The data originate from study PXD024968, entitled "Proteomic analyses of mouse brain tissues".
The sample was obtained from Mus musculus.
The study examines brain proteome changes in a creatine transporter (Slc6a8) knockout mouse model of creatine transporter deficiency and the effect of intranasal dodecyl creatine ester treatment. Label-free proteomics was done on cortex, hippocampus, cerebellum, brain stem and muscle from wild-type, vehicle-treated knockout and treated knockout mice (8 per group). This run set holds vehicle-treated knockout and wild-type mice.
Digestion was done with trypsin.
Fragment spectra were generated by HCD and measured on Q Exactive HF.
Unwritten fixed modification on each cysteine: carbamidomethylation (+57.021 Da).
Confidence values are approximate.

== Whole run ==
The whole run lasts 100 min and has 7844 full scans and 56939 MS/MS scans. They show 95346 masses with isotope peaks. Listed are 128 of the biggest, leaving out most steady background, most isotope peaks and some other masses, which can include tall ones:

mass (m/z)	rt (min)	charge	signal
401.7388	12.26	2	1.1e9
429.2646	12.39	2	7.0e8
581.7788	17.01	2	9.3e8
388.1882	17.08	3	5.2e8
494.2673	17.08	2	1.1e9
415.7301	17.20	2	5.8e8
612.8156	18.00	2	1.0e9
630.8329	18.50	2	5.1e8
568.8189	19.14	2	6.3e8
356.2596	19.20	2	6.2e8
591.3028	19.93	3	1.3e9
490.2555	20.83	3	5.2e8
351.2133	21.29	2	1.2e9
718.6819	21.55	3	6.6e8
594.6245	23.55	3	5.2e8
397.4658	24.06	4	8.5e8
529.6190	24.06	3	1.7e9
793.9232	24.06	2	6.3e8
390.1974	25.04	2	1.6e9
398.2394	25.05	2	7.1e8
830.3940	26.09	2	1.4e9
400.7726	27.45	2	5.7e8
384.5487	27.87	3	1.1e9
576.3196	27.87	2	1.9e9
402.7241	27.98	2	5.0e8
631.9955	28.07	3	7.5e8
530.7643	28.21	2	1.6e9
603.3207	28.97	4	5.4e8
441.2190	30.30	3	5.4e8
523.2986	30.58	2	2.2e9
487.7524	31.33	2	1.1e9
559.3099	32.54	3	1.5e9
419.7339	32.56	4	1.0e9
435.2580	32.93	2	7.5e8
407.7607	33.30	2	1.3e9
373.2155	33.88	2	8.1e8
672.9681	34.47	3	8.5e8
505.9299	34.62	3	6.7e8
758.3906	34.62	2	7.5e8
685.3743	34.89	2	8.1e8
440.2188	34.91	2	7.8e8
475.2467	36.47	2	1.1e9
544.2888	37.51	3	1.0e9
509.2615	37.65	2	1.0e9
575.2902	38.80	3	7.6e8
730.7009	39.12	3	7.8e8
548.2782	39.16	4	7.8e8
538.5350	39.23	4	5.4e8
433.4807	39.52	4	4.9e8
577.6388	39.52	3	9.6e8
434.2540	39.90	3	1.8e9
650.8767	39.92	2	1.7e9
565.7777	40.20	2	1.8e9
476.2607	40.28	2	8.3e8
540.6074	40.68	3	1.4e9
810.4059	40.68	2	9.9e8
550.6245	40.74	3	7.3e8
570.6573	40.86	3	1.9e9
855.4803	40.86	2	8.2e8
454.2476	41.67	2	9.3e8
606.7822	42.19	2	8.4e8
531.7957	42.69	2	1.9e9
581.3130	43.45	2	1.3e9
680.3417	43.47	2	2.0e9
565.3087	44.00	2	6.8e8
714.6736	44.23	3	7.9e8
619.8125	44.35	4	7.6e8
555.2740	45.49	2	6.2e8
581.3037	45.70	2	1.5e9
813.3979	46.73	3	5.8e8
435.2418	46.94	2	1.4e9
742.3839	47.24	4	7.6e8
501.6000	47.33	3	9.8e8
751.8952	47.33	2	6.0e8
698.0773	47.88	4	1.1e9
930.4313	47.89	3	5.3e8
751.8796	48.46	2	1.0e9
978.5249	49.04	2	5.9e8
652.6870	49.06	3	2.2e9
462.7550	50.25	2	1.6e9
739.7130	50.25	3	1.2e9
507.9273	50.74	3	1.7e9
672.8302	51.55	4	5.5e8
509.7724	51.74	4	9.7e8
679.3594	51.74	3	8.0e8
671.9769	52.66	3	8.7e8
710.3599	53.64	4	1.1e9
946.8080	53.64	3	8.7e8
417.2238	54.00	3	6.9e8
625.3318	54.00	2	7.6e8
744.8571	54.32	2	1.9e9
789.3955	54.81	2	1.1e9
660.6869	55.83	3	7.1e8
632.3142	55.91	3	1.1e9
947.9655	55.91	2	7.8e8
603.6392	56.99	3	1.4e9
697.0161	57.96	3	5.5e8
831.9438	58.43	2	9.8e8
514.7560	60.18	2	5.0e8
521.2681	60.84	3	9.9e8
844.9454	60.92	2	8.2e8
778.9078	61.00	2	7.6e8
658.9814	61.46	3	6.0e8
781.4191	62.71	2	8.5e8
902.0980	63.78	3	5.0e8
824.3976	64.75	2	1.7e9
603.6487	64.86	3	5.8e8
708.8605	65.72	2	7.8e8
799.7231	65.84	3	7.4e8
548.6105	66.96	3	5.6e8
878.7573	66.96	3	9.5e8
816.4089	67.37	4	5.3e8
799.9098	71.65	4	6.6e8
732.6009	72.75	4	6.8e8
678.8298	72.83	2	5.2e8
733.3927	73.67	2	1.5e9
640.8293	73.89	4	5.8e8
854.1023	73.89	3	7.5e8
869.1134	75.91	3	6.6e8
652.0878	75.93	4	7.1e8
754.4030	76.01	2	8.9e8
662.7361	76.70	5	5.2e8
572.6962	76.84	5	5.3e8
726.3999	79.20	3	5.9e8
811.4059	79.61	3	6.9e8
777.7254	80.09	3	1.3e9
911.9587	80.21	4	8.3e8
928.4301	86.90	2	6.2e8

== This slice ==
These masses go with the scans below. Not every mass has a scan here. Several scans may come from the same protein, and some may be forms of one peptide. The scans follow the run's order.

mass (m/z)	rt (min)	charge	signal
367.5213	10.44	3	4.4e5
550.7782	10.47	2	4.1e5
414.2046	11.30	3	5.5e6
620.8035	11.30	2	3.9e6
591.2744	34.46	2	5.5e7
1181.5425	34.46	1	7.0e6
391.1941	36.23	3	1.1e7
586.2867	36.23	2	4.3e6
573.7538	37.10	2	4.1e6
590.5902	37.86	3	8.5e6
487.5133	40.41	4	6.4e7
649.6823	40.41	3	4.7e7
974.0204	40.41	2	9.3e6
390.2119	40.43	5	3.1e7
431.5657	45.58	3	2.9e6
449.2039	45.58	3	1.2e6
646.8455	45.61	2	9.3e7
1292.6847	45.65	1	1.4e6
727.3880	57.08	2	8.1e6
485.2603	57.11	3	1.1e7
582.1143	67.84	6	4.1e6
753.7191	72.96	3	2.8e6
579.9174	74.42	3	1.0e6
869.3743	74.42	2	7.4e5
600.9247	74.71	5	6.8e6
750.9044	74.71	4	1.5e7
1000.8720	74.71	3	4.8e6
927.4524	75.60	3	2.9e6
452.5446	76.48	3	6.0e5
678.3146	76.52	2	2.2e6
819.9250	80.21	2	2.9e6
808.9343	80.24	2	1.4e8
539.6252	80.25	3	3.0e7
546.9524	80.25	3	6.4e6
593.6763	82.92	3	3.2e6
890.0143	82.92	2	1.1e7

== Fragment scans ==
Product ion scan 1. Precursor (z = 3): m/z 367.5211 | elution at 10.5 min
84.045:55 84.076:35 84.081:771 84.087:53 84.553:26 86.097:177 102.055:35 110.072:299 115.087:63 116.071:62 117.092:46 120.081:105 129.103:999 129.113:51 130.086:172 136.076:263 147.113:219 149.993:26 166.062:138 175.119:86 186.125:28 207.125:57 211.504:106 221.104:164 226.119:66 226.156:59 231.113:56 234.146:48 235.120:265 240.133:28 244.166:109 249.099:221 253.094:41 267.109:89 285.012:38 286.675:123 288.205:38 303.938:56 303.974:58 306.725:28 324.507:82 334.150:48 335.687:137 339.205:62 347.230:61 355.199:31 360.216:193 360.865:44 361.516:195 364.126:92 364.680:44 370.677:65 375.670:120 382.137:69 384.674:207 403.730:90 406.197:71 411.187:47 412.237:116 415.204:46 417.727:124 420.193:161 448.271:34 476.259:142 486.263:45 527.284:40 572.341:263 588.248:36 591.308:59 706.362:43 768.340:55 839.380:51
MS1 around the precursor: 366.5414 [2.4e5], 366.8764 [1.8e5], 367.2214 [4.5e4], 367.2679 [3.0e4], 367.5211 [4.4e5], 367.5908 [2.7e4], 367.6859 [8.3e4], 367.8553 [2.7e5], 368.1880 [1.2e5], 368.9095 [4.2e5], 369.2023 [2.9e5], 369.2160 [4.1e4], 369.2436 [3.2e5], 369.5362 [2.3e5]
Call: EHDFRTAPK
Confidence: 0.99
Peak identities: 129.103 = y1-H2O, 84.081 = immonium K-NH3, 110.072 = immonium H, 572.341 = y5, 249.099 = b2-H2O, 147.113 = y1, 384.674 = b6-H2O++, 361.516 = p-H2O+++, 360.216 = y6++, 130.086 = y1-NH3, 420.193 = b7-H2O++, 476.259 = int(FRTA), 417.727 = y7++, 286.675 = y5++, 244.166 = y2, 120.081 = immonium F, 364.126 = b3-H2O, 267.109 = b2, 324.507 = y8+++, 382.137 = b3, 226.156 = y2-H2O, 768.340 = b6-H2O, 84.045 = immonium E-H2O, 129.113 = immonium R, 839.380 = b7-H2O, 334.150 = b5-H2O++, 486.263 = y8++, 102.055 = a1

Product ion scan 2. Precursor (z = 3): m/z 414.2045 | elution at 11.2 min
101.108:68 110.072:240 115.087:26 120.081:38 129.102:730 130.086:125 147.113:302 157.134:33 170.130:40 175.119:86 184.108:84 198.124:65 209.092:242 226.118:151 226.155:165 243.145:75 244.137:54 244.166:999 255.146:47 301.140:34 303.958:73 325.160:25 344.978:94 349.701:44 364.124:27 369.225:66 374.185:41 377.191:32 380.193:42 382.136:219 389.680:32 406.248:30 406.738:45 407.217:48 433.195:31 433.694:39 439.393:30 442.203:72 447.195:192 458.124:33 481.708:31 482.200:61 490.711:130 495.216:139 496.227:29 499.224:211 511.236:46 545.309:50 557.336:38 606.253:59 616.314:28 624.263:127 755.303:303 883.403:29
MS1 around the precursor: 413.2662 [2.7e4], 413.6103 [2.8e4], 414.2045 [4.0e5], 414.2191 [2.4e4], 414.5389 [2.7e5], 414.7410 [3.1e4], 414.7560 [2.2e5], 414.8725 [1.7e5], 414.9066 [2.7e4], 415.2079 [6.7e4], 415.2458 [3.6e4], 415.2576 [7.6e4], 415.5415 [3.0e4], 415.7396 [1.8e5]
Call: NKMEIHEDPK
Confidence: 0.99
Peak identities: 244.166 = y2, 129.102 = y1-H2O, 147.113 = y1, 110.072 = immonium H, 382.136 = int(HED), 499.224 = b8++, 226.155 = y2-H2O, 226.118 = b2-NH3, 490.711 = b8-NH3++, 130.086 = y1-NH3, 243.145 = b2, 101.108 = immonium K, 511.236 = int(MEIH), 380.193 = int(EIH), 374.185 = b3, 377.191 = b6++, 433.195 = b7-NH3++, 616.314 = b5, 364.124 = int(HED-H2O)

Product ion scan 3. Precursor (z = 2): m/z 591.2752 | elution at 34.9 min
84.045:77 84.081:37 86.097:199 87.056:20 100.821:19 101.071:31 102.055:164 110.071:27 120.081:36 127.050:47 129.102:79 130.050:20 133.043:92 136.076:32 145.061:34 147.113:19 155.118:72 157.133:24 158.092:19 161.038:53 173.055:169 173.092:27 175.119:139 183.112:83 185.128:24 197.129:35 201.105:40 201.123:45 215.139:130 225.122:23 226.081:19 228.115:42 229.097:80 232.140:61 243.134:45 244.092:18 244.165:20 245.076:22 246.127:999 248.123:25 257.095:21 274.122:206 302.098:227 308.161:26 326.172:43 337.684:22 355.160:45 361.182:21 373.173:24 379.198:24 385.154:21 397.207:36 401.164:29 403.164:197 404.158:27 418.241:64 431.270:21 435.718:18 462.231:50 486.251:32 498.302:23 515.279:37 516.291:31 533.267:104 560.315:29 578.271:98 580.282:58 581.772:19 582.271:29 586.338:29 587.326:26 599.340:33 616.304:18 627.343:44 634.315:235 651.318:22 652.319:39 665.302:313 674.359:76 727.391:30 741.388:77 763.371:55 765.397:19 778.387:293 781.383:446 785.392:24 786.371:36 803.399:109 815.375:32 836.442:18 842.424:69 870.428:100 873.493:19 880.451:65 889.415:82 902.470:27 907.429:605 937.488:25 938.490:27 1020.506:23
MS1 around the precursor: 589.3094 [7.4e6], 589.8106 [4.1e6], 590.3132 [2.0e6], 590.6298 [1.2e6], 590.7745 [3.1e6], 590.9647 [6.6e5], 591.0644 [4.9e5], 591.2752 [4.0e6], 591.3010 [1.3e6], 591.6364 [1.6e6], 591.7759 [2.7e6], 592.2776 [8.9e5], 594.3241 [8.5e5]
Call: GDEVFTATEGR
Confidence: 0.99
Peak identities: 781.383 = y7, 634.315 = y6, 302.098 = b3, 173.055 = b2, 102.055 = immonium E, 175.119 = y1, 533.267 = y5, 84.045 = immonium E-H2O, 880.451 = y8, 232.140 = y2, 763.371 = y7-H2O, 462.231 = y4, 120.081 = immonium F, 145.061 = a2, 401.164 = b4, 582.271 = p-H2O++, 373.173 = a4, 361.182 = y3, 158.092 = y1-NH3, 616.304 = y6-H2O
Probable co-eluting peptide: VRELENEVENEQKR [z=3] - 431.270 = y3, 498.302 = b4, 560.315 = y4, 627.343 = b5, 674.359 = y5, 741.388 = b6, 803.399 = y6, 870.428 = b7, 902.470 = y7

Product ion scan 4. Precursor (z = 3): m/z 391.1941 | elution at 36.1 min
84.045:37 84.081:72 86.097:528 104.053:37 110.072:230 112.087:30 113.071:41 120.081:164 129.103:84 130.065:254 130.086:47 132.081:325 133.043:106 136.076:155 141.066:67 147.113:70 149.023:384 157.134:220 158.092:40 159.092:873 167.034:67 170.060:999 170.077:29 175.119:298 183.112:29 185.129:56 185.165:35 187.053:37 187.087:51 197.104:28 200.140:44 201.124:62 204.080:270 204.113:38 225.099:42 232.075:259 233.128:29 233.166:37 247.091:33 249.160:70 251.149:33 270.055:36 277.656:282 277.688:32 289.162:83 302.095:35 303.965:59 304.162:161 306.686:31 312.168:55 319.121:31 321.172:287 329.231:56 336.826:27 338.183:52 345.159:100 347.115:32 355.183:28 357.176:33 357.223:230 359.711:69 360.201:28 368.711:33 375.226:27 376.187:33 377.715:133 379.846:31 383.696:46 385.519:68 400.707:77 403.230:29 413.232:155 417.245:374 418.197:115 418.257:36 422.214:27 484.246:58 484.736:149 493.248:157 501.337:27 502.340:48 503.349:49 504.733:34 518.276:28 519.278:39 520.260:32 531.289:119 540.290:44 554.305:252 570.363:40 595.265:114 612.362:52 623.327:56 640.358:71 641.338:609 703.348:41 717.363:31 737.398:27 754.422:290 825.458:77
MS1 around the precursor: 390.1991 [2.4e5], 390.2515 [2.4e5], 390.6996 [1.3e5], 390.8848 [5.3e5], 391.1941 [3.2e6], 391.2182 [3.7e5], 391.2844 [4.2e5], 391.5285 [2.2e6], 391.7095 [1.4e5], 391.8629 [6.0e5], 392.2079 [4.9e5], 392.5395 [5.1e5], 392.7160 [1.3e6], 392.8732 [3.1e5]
Call: WCALSHLER
Confidence: 0.99
Peak identities: 159.092 = immonium W, 641.338 = y5, 86.097 = immonium L/I, 417.245 = y3, 175.119 = y1, 754.422 = y6, 321.172 = y5++, 277.656 = y4++, 204.080 = int(CA-CO), 232.075 = int(CA), 554.305 = y4, 110.072 = immonium H, 157.134 = int(AL-CO), 304.162 = y2, 493.248 = y8++, 413.232 = y7++, 484.736 = y8-NH3++, 377.715 = y6++, 133.043 = immonium C(cam), 345.159 = int(CAL), 825.458 = y7, 385.519 = p-NH3+++, 201.124 = int(LS), 484.246 = y8-H2O++, 623.327 = y5-H2O, 185.129 = int(AL), 312.168 = y5-H2O++, 338.183 = int(LSH), 225.099 = int(SH), 158.092 = y1-NH3, 84.045 = immonium E-H2O, 251.149 = int(HL), 368.711 = y6-H2O++, 347.115 = b2, 319.121 = a2, 112.087 = immonium R-NH3, 183.112 = int(LS-H2O), 197.104 = int(SH-CO), 737.398 = y6-NH3

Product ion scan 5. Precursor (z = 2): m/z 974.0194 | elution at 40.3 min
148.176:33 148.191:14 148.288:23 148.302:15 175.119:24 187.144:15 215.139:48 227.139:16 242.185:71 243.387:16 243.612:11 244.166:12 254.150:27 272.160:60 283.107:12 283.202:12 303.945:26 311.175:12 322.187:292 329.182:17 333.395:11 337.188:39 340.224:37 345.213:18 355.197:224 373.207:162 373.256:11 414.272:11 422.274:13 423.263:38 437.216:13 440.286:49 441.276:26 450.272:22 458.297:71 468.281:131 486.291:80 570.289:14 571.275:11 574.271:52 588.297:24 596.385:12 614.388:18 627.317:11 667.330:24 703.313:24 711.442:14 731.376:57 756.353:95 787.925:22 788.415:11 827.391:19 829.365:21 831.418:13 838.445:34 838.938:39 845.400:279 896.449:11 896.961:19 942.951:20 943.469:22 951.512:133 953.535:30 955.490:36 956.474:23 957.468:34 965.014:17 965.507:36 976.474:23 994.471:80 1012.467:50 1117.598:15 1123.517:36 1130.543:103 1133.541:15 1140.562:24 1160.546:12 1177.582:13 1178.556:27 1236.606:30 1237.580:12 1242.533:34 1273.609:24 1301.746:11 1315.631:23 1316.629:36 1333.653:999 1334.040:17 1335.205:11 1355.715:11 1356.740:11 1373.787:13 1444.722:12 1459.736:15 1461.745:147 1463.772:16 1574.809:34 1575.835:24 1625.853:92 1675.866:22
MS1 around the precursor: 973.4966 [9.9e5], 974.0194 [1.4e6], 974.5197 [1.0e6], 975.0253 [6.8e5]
Call: TGITLKPLEYKEHDFR
Confidence: 0.99
Peak identities: 1333.653 = y10, 322.187 = y2, 355.197 = b4-H2O, 373.207 = b4, 1461.745 = y11, 468.281 = b5-H2O, 1625.853 = b14, 486.291 = b5, 994.471 = y7, 242.185 = int(LK), 458.297 = a5, 272.160 = b3, 731.376 = y11++, 574.271 = y4, 440.286 = int(TLKP), 215.139 = int(IT), 1123.517 = y8, 965.507 = p-NH3++, 1316.629 = y10-NH3, 1574.809 = y12, 838.445 = y13++, 1236.606 = y9, 254.150 = b3-H2O, 175.119 = y1, 703.313 = y5, 667.330 = y10++, 976.474 = y7-H2O, 1315.631 = y10-H2O, 1675.866 = y13, 787.925 = y12++, 614.388 = b6, 345.213 = a4, 965.014 = p-H2O++, 187.144 = int(IT-CO), 711.442 = b7, 437.216 = y3, 831.418 = y6, 1373.787 = b12, 244.166 = a3, 1444.722 = y11-NH3, 596.385 = b6-H2O, 1356.740 = b12-NH3

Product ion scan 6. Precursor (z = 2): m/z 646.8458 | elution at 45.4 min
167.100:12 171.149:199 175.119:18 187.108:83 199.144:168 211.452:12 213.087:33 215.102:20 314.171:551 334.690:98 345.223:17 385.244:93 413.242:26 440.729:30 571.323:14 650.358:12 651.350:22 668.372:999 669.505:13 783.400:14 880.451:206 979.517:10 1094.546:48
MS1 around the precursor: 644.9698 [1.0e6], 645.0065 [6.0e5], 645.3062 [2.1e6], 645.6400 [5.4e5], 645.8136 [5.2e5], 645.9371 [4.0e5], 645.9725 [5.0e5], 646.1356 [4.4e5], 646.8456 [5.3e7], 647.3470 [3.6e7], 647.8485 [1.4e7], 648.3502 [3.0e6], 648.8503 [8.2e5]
Call: VVDVPDPPEAVR
Confidence: 0.99
Peak identities: 668.372 = y6, 314.171 = b3, 880.451 = y8, 171.149 = a2, 199.144 = b2, 334.690 = y6++, 385.244 = a4, 187.108 = int(VD-CO), 1094.546 = y10, 213.087 = int(PD), 440.729 = y8++, 413.242 = b4, 651.350 = y6-NH3, 215.102 = int(VD), 175.119 = y1, 345.223 = y3, 783.400 = y7, 571.323 = y5, 650.358 = y6-H2O, 979.517 = y9

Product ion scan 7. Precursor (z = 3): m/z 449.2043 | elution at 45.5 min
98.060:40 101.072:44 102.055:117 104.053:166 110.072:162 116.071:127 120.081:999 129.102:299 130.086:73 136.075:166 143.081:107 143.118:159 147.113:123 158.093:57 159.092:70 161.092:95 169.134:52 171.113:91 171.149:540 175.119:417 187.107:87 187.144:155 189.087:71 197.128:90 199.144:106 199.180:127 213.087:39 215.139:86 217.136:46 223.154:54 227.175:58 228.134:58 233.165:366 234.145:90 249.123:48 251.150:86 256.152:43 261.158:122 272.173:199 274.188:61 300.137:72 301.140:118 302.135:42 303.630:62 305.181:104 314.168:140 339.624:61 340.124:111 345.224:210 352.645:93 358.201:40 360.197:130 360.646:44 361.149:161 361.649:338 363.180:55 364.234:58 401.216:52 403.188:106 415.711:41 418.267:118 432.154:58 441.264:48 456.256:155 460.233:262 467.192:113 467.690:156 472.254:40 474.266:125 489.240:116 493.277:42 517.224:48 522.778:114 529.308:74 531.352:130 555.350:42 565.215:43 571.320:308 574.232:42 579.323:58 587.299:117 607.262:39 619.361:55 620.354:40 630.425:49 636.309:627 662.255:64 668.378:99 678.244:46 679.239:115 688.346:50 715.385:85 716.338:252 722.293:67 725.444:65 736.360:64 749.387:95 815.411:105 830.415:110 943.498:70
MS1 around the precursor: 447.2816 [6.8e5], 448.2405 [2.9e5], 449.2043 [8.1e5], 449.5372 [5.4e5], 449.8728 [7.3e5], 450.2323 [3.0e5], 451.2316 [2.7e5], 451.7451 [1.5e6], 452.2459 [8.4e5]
Compared with scan 6, this peptide measures about 52.91 Da heavier. Recurring here: scan 6's b2, b3, y1, y3, y5 and y6.
Call: VVDVPDPPEAVR plus an iron(III) ion in place of three protons (+52.911 Da), site not determined
Confidence: 0.90
Peak identities: 171.149 = a2, 175.119 = y1, 571.320 = y5, 345.224 = y3, 456.256 = y4-H2O, 314.168 = b3, 474.266 = y4, 102.055 = immonium E, 199.144 = b2, 668.378 = y6, 274.188 = y2, 158.093 = y1-NH3, 574.232 = y10++

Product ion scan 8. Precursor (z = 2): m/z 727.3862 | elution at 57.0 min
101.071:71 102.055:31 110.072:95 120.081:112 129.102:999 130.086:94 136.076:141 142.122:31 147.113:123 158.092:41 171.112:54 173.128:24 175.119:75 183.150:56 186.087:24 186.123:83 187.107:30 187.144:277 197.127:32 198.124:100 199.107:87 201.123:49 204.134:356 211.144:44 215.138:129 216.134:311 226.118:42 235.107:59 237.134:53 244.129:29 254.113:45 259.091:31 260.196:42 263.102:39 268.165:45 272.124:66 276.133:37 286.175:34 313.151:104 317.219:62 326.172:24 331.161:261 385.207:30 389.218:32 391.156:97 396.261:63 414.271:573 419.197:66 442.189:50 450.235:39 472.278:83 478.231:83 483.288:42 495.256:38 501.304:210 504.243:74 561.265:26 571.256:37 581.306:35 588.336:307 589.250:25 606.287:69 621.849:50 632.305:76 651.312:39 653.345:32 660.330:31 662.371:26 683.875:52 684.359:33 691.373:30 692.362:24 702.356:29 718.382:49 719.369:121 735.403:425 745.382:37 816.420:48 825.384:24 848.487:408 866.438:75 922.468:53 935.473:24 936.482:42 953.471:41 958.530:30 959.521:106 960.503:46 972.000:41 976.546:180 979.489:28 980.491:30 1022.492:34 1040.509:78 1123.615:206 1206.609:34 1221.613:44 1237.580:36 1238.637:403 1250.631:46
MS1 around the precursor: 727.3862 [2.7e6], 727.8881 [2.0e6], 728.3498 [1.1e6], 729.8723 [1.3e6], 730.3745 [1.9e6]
Call: SKDFQLFSSPLGK
Confidence: 0.99
Peak identities: 129.102 = y1-H2O, 414.271 = y4, 735.403 = y7, 848.487 = y8, 1238.637 = y11, 204.134 = y2, 216.134 = b2, 588.336 = y6, 331.161 = b3, 501.304 = y5, 1123.615 = y10, 976.546 = y9, 147.113 = y1, 719.369 = b6, 120.081 = immonium F, 959.521 = y9-NH3, 313.151 = b3-H2O, 198.124 = b2-H2O, 130.086 = y1-NH3, 199.107 = b2-NH3, 186.123 = y2-H2O, 478.231 = b4, 1040.509 = b9, 866.438 = b7, 504.243 = int(DFQL), 101.071 = immonium Q, 606.287 = b5, 272.124 = int(SSP), 396.261 = y4-H2O, 317.219 = y3, 235.107 = int(FS), 183.150 = int(PL-CO), 171.112 = int(LG), 683.875 = y12++, 718.382 = p-H2O++, 1250.631 = b11, 268.165 = int(PLG), 254.113 = int(SSP-H2O), 1221.613 = y11-NH3, 211.144 = int(PL), 483.288 = y5-H2O, 953.471 = b8, 263.102 = int(DF), 450.235 = a4, 276.133 = int(FQ), 1022.492 = b9-H2O, 389.218 = int(FQL), 691.373 = a6, 958.530 = y9-H2O, 187.107 = y2-NH3, 385.207 = int(SSPL), 244.129 = int(KD)
Probable co-eluting peptide: TIEEYAICPDLK [z=2] - 215.138 = b2, 260.196 = y2, 472.278 = y4, 632.305 = y5, 979.489 = y8, 1237.580 = y10

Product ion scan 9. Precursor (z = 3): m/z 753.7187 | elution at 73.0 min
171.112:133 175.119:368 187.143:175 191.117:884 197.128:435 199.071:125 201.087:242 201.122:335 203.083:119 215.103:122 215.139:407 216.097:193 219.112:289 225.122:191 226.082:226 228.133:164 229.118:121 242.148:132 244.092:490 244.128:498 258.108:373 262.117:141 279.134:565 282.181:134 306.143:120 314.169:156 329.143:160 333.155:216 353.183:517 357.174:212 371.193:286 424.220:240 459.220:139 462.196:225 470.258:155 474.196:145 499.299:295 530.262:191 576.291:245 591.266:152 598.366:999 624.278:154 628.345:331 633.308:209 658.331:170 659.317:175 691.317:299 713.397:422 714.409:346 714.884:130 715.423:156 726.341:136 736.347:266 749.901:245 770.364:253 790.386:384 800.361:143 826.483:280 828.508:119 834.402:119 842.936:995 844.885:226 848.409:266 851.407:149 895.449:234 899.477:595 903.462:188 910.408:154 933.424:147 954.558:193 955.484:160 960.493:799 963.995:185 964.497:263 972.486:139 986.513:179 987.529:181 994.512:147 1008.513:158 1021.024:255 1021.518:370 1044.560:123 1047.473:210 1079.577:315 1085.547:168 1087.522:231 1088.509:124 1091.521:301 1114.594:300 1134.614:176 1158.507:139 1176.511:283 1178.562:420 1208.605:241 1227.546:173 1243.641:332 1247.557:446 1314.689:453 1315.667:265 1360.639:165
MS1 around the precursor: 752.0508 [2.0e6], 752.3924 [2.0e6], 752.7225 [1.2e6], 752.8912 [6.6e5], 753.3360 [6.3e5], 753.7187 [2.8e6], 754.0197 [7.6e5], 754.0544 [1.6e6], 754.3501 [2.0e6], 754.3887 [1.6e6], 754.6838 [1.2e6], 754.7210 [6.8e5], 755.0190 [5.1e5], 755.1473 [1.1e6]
Call: AFNELGEALAECKLDVRVPQ
Confidence: 0.99
Peak identities: 598.366 = y5, 842.936 = y15++, 191.117 = a2, 899.477 = y16++, 244.128 = y2, 1314.689 = y11, 713.397 = y6, 258.108 = int(GEA), 1021.518 = y18++ isotope, 1243.641 = y10, 1114.594 = y9, 499.299 = y4, 219.112 = b2, 826.483 = y7, 964.497 = y17++ isotope, 1021.024 = y18++, 749.901 = y13++, 462.196 = b4, 333.155 = b3, 357.174 = int(NEL), 954.558 = y8, 963.995 = y17++, 1085.547 = y19-H2O++, 955.484 = y17-NH3++, 1008.513 = b18++, 314.169 = int(EAL)
Probable co-eluting peptide: ELQAMAEQLAENYHNTWGR [z=3] - 175.119 = y1, 371.193 = b3, 633.308 = y5, 770.364 = y6, 933.424 = y7, 1047.473 = y8, 1176.511 = y9, 1247.557 = y10, 1360.639 = y11

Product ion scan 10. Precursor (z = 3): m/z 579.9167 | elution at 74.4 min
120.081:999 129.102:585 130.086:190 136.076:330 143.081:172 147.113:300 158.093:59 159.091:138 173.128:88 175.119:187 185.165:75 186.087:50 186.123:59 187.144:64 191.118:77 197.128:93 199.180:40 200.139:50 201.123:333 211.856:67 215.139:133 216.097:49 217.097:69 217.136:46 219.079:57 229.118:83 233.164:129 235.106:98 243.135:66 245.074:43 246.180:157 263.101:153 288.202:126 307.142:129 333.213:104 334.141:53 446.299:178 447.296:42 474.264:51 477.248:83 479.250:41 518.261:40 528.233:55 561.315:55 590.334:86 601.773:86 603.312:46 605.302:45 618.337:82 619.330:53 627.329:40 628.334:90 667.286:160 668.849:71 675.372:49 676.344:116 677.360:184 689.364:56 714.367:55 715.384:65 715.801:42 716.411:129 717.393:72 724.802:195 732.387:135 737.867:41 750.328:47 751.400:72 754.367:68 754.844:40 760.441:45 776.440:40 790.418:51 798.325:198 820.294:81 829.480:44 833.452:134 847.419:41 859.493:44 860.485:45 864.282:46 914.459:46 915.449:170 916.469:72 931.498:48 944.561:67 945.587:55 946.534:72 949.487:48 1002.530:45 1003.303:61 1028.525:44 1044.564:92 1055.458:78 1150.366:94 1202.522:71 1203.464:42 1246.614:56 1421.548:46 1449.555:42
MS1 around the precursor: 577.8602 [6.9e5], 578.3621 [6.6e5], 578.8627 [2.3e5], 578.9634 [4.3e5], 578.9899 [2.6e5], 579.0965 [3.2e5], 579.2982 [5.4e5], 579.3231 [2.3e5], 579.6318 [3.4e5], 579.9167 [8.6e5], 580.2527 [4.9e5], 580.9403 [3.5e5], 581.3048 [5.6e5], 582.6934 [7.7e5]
Call: AAFDMFDADGGGDISVK plus a sodium ion in place of a proton (+21.982 Da), site not determined
Confidence: 0.90
Peak identities: 120.081 = immonium F, 129.102 = y1-H2O, 147.113 = y1, 798.325 = y15++, 724.802 = y14++, 130.086 = y1-NH3, 446.299 = y4, 143.081 = b2, 667.286 = y13++, 246.180 = y2, 732.387 = y8, 215.139 = y4-NH3++, 333.213 = y3, 601.773 = y12++, 618.337 = y6, 820.294 = b7, 1055.458 = y11, 1202.522 = y12, 561.315 = y5, 528.233 = y11++, 714.367 = y8-H2O, 334.141 = int(AFD), 675.372 = y7, 715.801 = y14-H2O++, 847.419 = y9

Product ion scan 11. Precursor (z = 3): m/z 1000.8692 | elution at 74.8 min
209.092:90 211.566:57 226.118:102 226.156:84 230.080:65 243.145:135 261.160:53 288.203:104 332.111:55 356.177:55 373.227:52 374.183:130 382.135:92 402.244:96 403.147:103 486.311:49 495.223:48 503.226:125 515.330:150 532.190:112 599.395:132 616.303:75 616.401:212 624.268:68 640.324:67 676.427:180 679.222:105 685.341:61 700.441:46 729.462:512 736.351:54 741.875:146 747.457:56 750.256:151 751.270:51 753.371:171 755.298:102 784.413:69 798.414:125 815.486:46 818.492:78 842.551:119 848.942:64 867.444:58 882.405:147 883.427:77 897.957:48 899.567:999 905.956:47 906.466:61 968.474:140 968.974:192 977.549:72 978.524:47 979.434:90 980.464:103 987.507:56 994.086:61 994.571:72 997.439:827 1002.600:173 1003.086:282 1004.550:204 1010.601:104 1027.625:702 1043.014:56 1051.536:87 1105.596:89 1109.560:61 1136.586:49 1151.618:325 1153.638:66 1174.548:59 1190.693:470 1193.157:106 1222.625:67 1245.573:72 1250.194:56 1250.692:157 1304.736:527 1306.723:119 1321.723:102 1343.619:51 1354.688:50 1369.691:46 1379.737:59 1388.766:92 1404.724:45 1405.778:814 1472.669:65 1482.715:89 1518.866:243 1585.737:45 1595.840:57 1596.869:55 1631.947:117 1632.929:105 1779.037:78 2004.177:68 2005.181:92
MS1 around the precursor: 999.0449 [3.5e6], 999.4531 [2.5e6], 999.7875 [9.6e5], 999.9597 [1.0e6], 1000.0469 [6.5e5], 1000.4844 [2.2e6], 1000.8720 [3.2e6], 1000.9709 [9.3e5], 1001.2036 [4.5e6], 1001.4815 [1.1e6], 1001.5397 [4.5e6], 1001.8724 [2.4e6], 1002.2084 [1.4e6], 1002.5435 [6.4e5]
Relative to scan 2, the neutral mass is about 1759.99 Da heavier. The peaks in common include scan 2's b2, b3 and b5. Shifted by that mass: that scan's y2 to 2004.177 (y17 here).
Call: NKMEIHEDPKFLITNYQGILTLNIR
Confidence: 0.99
Peak identities: 899.567 = y8, 997.439 = b8, 1405.778 = y12, 1027.625 = y9, 1304.736 = y11, 729.462 = y6, 1190.693 = y10, 1518.866 = y13, 1002.600 = y17++, 753.371 = b6, 515.330 = y4, 882.405 = b7, 741.875 = b12++, 243.145 = b2, 599.395 = int(PKFLI), 374.183 = b3, 798.414 = b13++, 503.226 = b4, 842.551 = y7, 1631.947 = y14, 1193.157 = y20++, 1010.601 = y9-NH3, 288.203 = y2, 226.118 = b2-NH3, 402.244 = y3, 1388.766 = y12-NH3, 382.135 = int(HED), 2005.181 = y17 isotope, 979.434 = b8-H2O, 1482.715 = b12, 1051.536 = b17++, 226.156 = int(PK), 1779.037 = y15, 616.303 = b5, 2004.177 = y17, 848.942 = b14++, 994.086 = y17-NH3++, 906.466 = b15++ isotope, 685.341 = b11++, 1379.737 = y23++, 1595.840 = b13, 987.507 = b16++, 1043.014 = b17-NH3++, 356.177 = b3-H2O, 736.351 = b6-NH3, 261.160 = int(FL), 1136.586 = b19++, 486.311 = int(PKFL), 495.223 = int(IHED), 905.956 = b15++, 700.441 = int(PKFLIT), 1404.724 = b24-H2O++

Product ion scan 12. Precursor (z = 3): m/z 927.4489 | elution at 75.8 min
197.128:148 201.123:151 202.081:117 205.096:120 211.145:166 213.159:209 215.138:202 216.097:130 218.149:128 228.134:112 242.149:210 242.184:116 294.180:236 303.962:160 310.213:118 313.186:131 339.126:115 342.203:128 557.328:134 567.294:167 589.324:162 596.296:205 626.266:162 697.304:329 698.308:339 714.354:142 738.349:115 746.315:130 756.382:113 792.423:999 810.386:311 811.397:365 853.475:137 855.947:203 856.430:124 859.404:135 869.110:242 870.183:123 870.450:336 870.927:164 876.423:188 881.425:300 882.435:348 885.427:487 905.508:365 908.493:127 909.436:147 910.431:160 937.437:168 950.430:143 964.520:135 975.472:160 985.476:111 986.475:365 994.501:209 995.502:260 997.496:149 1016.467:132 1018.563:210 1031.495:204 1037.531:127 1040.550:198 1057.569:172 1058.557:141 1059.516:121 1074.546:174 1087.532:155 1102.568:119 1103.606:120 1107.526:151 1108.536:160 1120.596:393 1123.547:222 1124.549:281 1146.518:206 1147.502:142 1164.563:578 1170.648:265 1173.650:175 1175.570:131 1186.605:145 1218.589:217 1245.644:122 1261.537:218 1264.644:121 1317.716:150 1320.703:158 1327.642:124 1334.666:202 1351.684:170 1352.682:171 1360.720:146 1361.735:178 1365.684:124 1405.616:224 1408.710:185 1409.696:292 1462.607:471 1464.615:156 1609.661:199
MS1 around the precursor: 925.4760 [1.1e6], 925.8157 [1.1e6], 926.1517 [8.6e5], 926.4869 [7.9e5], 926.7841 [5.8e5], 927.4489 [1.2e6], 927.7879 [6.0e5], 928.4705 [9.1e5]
Call: VKAVLTSQ[+0.9840]ETLFGGSDCTGNFCLFK
Confidence: 0.55
Other contenders: VKAVLTSQETLFGGSDCTGNFCLFK isolated at M+1 (prob. 0.30)
Peak identities for the first candidate: 885.427 = y7, 1462.607 = y13, 986.475 = y8, 294.180 = y2, 1261.537 = y10, 1146.518 = y9, 1609.661 = y14, 1040.550 = b10-H2O, 567.294 = y4, 211.145 = b2-NH3, 1107.526 = b21++, 714.354 = y5, 1058.557 = b10

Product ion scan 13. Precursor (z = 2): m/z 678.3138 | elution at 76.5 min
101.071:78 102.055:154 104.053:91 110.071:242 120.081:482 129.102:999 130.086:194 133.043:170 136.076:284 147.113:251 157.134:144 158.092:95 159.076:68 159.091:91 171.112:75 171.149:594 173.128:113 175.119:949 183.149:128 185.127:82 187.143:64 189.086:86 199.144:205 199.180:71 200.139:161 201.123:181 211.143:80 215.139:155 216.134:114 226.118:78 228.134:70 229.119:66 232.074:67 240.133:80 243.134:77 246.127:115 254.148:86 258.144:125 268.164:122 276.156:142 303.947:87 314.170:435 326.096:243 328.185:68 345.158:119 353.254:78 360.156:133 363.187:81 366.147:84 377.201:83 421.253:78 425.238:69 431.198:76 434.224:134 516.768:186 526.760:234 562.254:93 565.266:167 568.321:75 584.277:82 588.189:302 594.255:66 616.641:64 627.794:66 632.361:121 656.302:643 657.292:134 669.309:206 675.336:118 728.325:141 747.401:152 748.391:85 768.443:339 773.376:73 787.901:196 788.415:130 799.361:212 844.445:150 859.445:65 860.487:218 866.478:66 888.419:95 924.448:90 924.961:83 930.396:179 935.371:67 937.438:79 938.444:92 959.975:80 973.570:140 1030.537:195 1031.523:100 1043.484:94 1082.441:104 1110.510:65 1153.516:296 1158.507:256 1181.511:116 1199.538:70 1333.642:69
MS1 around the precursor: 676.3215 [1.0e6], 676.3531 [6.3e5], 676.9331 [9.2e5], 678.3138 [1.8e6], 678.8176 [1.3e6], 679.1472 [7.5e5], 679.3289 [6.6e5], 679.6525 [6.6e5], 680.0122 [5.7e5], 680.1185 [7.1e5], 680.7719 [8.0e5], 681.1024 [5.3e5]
Call: TSDFDTVFFVR, carrying a sodium ion in place of a proton (+21.982 Da) at an undetermined site
Confidence: 0.90
Peak identities: 175.119 = y1, 120.081 = immonium F, 768.443 = y6, 588.189 = b5, 1153.516 = a10, 326.096 = b3, 669.309 = p-H2O++, 1030.537 = y8, 1181.511 = b10, 1082.441 = b9, 158.092 = y1-NH3, 189.086 = b2, 584.277 = y9++, 421.253 = y3, 568.321 = y4, 935.371 = b8, 627.794 = y10++

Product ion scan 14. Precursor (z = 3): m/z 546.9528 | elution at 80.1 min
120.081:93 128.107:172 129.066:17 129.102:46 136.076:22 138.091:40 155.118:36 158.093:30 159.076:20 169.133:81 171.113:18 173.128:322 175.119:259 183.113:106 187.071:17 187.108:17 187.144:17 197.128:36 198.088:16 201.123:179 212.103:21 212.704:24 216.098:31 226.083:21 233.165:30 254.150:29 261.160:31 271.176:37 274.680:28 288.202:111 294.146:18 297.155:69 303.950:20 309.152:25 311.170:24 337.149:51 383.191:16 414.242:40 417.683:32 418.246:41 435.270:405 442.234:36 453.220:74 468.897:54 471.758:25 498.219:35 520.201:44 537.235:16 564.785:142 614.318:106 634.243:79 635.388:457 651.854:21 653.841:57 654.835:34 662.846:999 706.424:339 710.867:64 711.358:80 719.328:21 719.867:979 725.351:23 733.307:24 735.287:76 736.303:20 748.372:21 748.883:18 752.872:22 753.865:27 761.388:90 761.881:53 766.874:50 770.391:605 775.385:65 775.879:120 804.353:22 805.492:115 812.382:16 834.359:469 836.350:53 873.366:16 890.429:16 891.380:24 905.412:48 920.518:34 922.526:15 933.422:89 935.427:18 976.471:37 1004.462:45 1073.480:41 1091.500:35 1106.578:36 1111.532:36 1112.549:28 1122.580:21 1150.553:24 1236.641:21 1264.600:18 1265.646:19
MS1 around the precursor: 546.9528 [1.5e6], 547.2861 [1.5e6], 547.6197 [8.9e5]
Call: VTNPVGEDVASIFLR plus a sodium ion in place of a proton (+21.982 Da), site not determined
Confidence: 0.90
Peak identities: 662.846 = y12++, 719.867 = y13++, 770.391 = y14++, 834.359 = b8, 635.388 = y5, 435.270 = y3, 706.424 = y6, 173.128 = a2, 175.119 = y1, 201.123 = b2, 564.785 = y10++, 805.492 = y7, 288.202 = y2, 183.113 = b2-H2O, 614.318 = y11++, 120.081 = immonium F, 761.388 = y14-H2O++, 933.422 = b9, 169.133 = int(PV-CO), 711.358 = y13-NH3++, 297.155 = b3-H2O, 710.867 = y13-H2O++, 653.841 = y12-H2O++, 761.881 = y14-NH3++, 1004.462 = b10, 520.201 = int(PVGE[+21.9819]D), 1073.480 = b11-H2O, 418.246 = y3-NH3, 271.176 = y2-NH3, 976.471 = a10, 197.128 = int(PV), 1111.532 = y10-NH3, 442.234 = y12+++, 1091.500 = b11, 920.518 = y8, 216.098 = int(TN), 261.160 = int(IF), 158.093 = y1-NH3, 233.165 = int(IF-CO), 254.150 = int(PVG), 274.680 = y4++, 311.170 = int(NPV), 719.328 = b7, 212.103 = int(NP), 159.076 = int(AS), 171.113 = int(VA), 198.088 = int(TN-H2O)

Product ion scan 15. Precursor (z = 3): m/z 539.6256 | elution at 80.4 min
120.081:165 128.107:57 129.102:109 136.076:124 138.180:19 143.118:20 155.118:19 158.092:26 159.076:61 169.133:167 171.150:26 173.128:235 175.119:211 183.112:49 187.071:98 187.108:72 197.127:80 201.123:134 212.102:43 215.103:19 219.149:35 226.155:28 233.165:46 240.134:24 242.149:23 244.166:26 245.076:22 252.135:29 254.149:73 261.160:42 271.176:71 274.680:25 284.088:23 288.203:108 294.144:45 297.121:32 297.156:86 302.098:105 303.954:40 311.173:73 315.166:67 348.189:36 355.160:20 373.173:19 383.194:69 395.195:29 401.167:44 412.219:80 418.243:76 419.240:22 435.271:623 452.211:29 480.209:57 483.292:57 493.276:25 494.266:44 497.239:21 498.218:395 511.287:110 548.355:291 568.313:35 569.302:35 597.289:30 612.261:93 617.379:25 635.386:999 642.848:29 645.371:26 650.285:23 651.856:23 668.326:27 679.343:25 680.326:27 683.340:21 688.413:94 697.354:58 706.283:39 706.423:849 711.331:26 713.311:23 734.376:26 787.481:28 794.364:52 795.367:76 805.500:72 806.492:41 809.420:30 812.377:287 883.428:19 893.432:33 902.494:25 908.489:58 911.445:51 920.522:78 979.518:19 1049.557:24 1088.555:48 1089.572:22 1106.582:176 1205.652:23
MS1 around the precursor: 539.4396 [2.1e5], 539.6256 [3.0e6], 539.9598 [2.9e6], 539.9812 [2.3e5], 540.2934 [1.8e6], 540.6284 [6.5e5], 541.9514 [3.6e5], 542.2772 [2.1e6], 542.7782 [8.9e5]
Relative to scan 14, this peptide measures about 21.98 Da lighter. Shared peaks include that scan's y1, y2, y3, y4++, y5, y6, y7 and y8. Moved by the same mass, divided by the ion's charge: that scan's b7 to 697.354, b8 to 812.377, b9 to 911.445, y12++ to 651.856.
Call: VTNPVGEDVASIFLR
Confidence: 0.99
Peak identities: 635.386 = y5, 706.423 = y6, 435.271 = y3, 498.218 = int(PVGED), 548.355 = y4, 812.377 = b8, 173.128 = a2, 175.119 = y1, 1106.582 = y10, 169.133 = int(PV-CO), 120.081 = immonium F, 201.123 = b2, 511.287 = b5, 288.203 = y2, 302.098 = int(GED), 187.071 = int(GE), 688.413 = y6-H2O, 297.156 = b3-H2O, 197.127 = int(PV), 412.219 = b4, 920.522 = y8, 418.243 = y3-NH3, 254.149 = int(PVG), 311.173 = int(NPV), 187.108 = int(DV-CO), 805.500 = y7, 271.176 = y2-NH3, 383.194 = int(PVGE), 315.166 = b3, 159.076 = int(AS), 697.354 = b7, 483.292 = a5, 794.364 = b8-H2O, 911.445 = b9, 183.112 = b2-H2O, 233.165 = int(IF-CO), 401.167 = int(VGED), 212.102 = int(NP), 261.160 = int(IF), 348.189 = int(SIF), 568.313 = b6, 893.432 = b9-H2O, 597.289 = int(PVGEDV), 395.195 = b4-NH3, 642.848 = y12-H2O++, 787.481 = y7-H2O, 680.326 = b7-NH3, 158.092 = y1-NH3, 493.276 = b5-H2O, 274.680 = y4++, 679.343 = b7-H2O, 617.379 = y5-H2O, 1049.557 = y9, 651.856 = y12++, 284.088 = int(GED-H2O), 1205.652 = y11, 245.076 = int(ED), 215.103 = int(DV), 373.173 = int(DVAS)

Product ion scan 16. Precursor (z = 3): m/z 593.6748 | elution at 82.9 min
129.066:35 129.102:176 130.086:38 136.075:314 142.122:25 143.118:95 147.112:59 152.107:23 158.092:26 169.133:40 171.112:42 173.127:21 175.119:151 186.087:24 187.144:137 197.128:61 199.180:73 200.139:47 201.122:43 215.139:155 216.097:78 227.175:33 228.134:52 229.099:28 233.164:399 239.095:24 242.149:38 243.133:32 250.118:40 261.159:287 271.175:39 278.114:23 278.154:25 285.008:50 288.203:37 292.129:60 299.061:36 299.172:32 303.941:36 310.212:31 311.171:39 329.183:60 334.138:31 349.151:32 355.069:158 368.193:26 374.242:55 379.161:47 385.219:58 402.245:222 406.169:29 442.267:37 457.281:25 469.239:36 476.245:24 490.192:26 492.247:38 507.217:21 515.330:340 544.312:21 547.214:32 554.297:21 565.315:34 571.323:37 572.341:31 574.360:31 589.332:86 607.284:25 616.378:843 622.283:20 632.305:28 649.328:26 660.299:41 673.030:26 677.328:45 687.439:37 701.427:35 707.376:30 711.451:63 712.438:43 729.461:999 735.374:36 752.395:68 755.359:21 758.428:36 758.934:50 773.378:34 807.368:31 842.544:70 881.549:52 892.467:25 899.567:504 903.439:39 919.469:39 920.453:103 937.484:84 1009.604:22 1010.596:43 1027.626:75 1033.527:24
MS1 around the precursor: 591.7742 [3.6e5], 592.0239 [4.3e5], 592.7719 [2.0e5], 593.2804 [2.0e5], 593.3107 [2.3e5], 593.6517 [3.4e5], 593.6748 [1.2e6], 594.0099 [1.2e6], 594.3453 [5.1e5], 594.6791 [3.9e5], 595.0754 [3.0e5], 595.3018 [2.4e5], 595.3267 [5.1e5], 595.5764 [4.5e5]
Against scan 11, the neutral mass is about 1221.58 Da lighter. The peaks in common include that scan's y2, y3, y4, y6, y7, y8 and y9.
Call: FLITNYQGILTLNIR
Confidence: 0.99
Peak identities: 729.461 = y6, 616.378 = y5, 899.567 = y8, 233.164 = a2, 515.330 = y4, 136.075 = immonium Y, 261.159 = b2, 402.245 = y3, 215.139 = int(IT), 175.119 = y1, 187.144 = int(IT-CO), 920.453 = b8-NH3, 143.118 = int(GI-CO), 589.332 = b5, 937.484 = b8, 216.097 = int(TN), 1027.626 = y9, 199.180 = int(LI-CO), 842.544 = y7, 752.395 = b6, 711.451 = y6-H2O, 197.128 = int(IT-H2O), 292.129 = int(YQ), 329.183 = int(ITN), 385.219 = y3-NH3, 374.242 = b3, 881.549 = y8-H2O, 228.134 = int(LN), 200.139 = int(LN-CO), 379.161 = int(TNY), 712.438 = y6-NH3, 1010.596 = y9-NH3, 171.112 = int(GI), 250.118 = int(NY-CO), 311.171 = int(ITN-H2O), 919.469 = b8-H2O, 271.175 = y2-NH3, 492.247 = int(ITNY), 442.267 = int(LITN), 288.203 = y2, 571.323 = b5-H2O, 735.374 = b6-NH3, 227.175 = int(LI), 299.172 = int(QGI), 349.151 = int(YQG), 406.169 = int(NYQ), 158.092 = y1-NH3, 457.281 = b4-H2O, 186.087 = int(QG), 1033.527 = b9-NH3, 278.114 = int(NY), 1009.604 = y9-H2O, 507.217 = int(TNYQ)

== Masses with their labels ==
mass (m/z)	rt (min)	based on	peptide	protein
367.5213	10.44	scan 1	EHDFRTAPK	Mybpc2
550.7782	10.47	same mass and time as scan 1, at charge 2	EHDFRTAPK	Mybpc2
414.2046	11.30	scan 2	NKMEIHEDPK	Mybpc2
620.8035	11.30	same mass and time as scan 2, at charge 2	NKMEIHEDPK	Mybpc2
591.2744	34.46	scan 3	GDEVFTATEGR	Mybpc2
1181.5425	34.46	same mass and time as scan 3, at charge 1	GDEVFTATEGR	Mybpc2
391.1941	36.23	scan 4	WCALSHLER	Tf
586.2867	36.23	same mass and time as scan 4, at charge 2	WCALSHLER	Tf
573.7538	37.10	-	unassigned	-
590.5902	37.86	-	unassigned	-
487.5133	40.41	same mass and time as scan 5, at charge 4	TGITLKPLEYKEHDFR	Mybpc2
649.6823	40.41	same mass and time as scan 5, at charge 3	TGITLKPLEYKEHDFR	Mybpc2
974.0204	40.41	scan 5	TGITLKPLEYKEHDFR	Mybpc2
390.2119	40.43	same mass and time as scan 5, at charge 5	TGITLKPLEYKEHDFR	Mybpc2
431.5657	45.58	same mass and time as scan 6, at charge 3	VVDVPDPPEAVR	Mybpc2
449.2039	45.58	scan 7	VVDVPDPPEAVR with an iron(III) ion in place of three protons (+52.911 Da) (unlocalised)	Mybpc2
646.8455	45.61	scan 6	VVDVPDPPEAVR	Mybpc2
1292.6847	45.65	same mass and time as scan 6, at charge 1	VVDVPDPPEAVR	Mybpc2
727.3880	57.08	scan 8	SKDFQLFSSPLGK	Tf
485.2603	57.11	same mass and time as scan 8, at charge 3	SKDFQLFSSPLGK	Tf
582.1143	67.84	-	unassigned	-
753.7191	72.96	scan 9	AFNELGEALAECKLDVRVPQ	Mybpc2
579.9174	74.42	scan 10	AAFDMFDADGGGDISVK + a sodium ion in place of a proton (+21.982 Da) (site open)	Tnnc2
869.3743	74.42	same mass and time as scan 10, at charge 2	AAFDMFDADGGGDISVK with a sodium ion in place of a proton (+21.982 Da); the site is not settled	Tnnc2
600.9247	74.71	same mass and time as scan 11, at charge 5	NKMEIHEDPKFLITNYQGILTLNIR	Mybpc2
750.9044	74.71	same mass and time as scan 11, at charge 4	NKMEIHEDPKFLITNYQGILTLNIR	Mybpc2
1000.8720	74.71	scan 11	NKMEIHEDPKFLITNYQGILTLNIR	Mybpc2
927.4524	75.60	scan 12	VKAVLTSQ[+0.9840]ETLFGGSDCTGNFCLFK (uncertain)	Tf, if the peptide is right
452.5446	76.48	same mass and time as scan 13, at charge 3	TSDFDTVFFVR, carrying a sodium ion in place of a proton (+21.982 Da) at an undetermined site	Mybpc2
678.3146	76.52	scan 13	TSDFDTVFFVR with a sodium ion in place of a proton (+21.982 Da) (unlocalised)	Mybpc2
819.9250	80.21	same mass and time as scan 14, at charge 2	VTNPVGEDVASIFLR and a sodium ion in place of a proton (+21.982 Da), position not fixed by the fragments	Mybpc2
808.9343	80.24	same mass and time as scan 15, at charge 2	VTNPVGEDVASIFLR	Mybpc2
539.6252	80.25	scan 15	VTNPVGEDVASIFLR	Mybpc2
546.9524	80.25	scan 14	VTNPVGEDVASIFLR, carrying a sodium ion in place of a proton (+21.982 Da) at an undetermined site	Mybpc2
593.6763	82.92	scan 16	FLITNYQGILTLNIR	Mybpc2
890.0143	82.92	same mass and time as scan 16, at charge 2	FLITNYQGILTLNIR	Mybpc2

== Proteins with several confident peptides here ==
- Scans 1, 2, 3, 5, 6, 7, 9, 11, 13, 14, 15 and 16: 10 peptides of Myosin-binding protein C, fast-type (Mybpc2, Q5XKE0). These scans cover residues 576-586, 615-641, 885-895, 1025-1044, 1079-1103 and 1117-1136 of its 1136 residues.
- Scans 4 and 8: 2 peptides of Serotransferrin (Tf, Q921I1). These scans cover residues 298-310 and 362-370 of its 697 residues. Scan 12 may belong here too.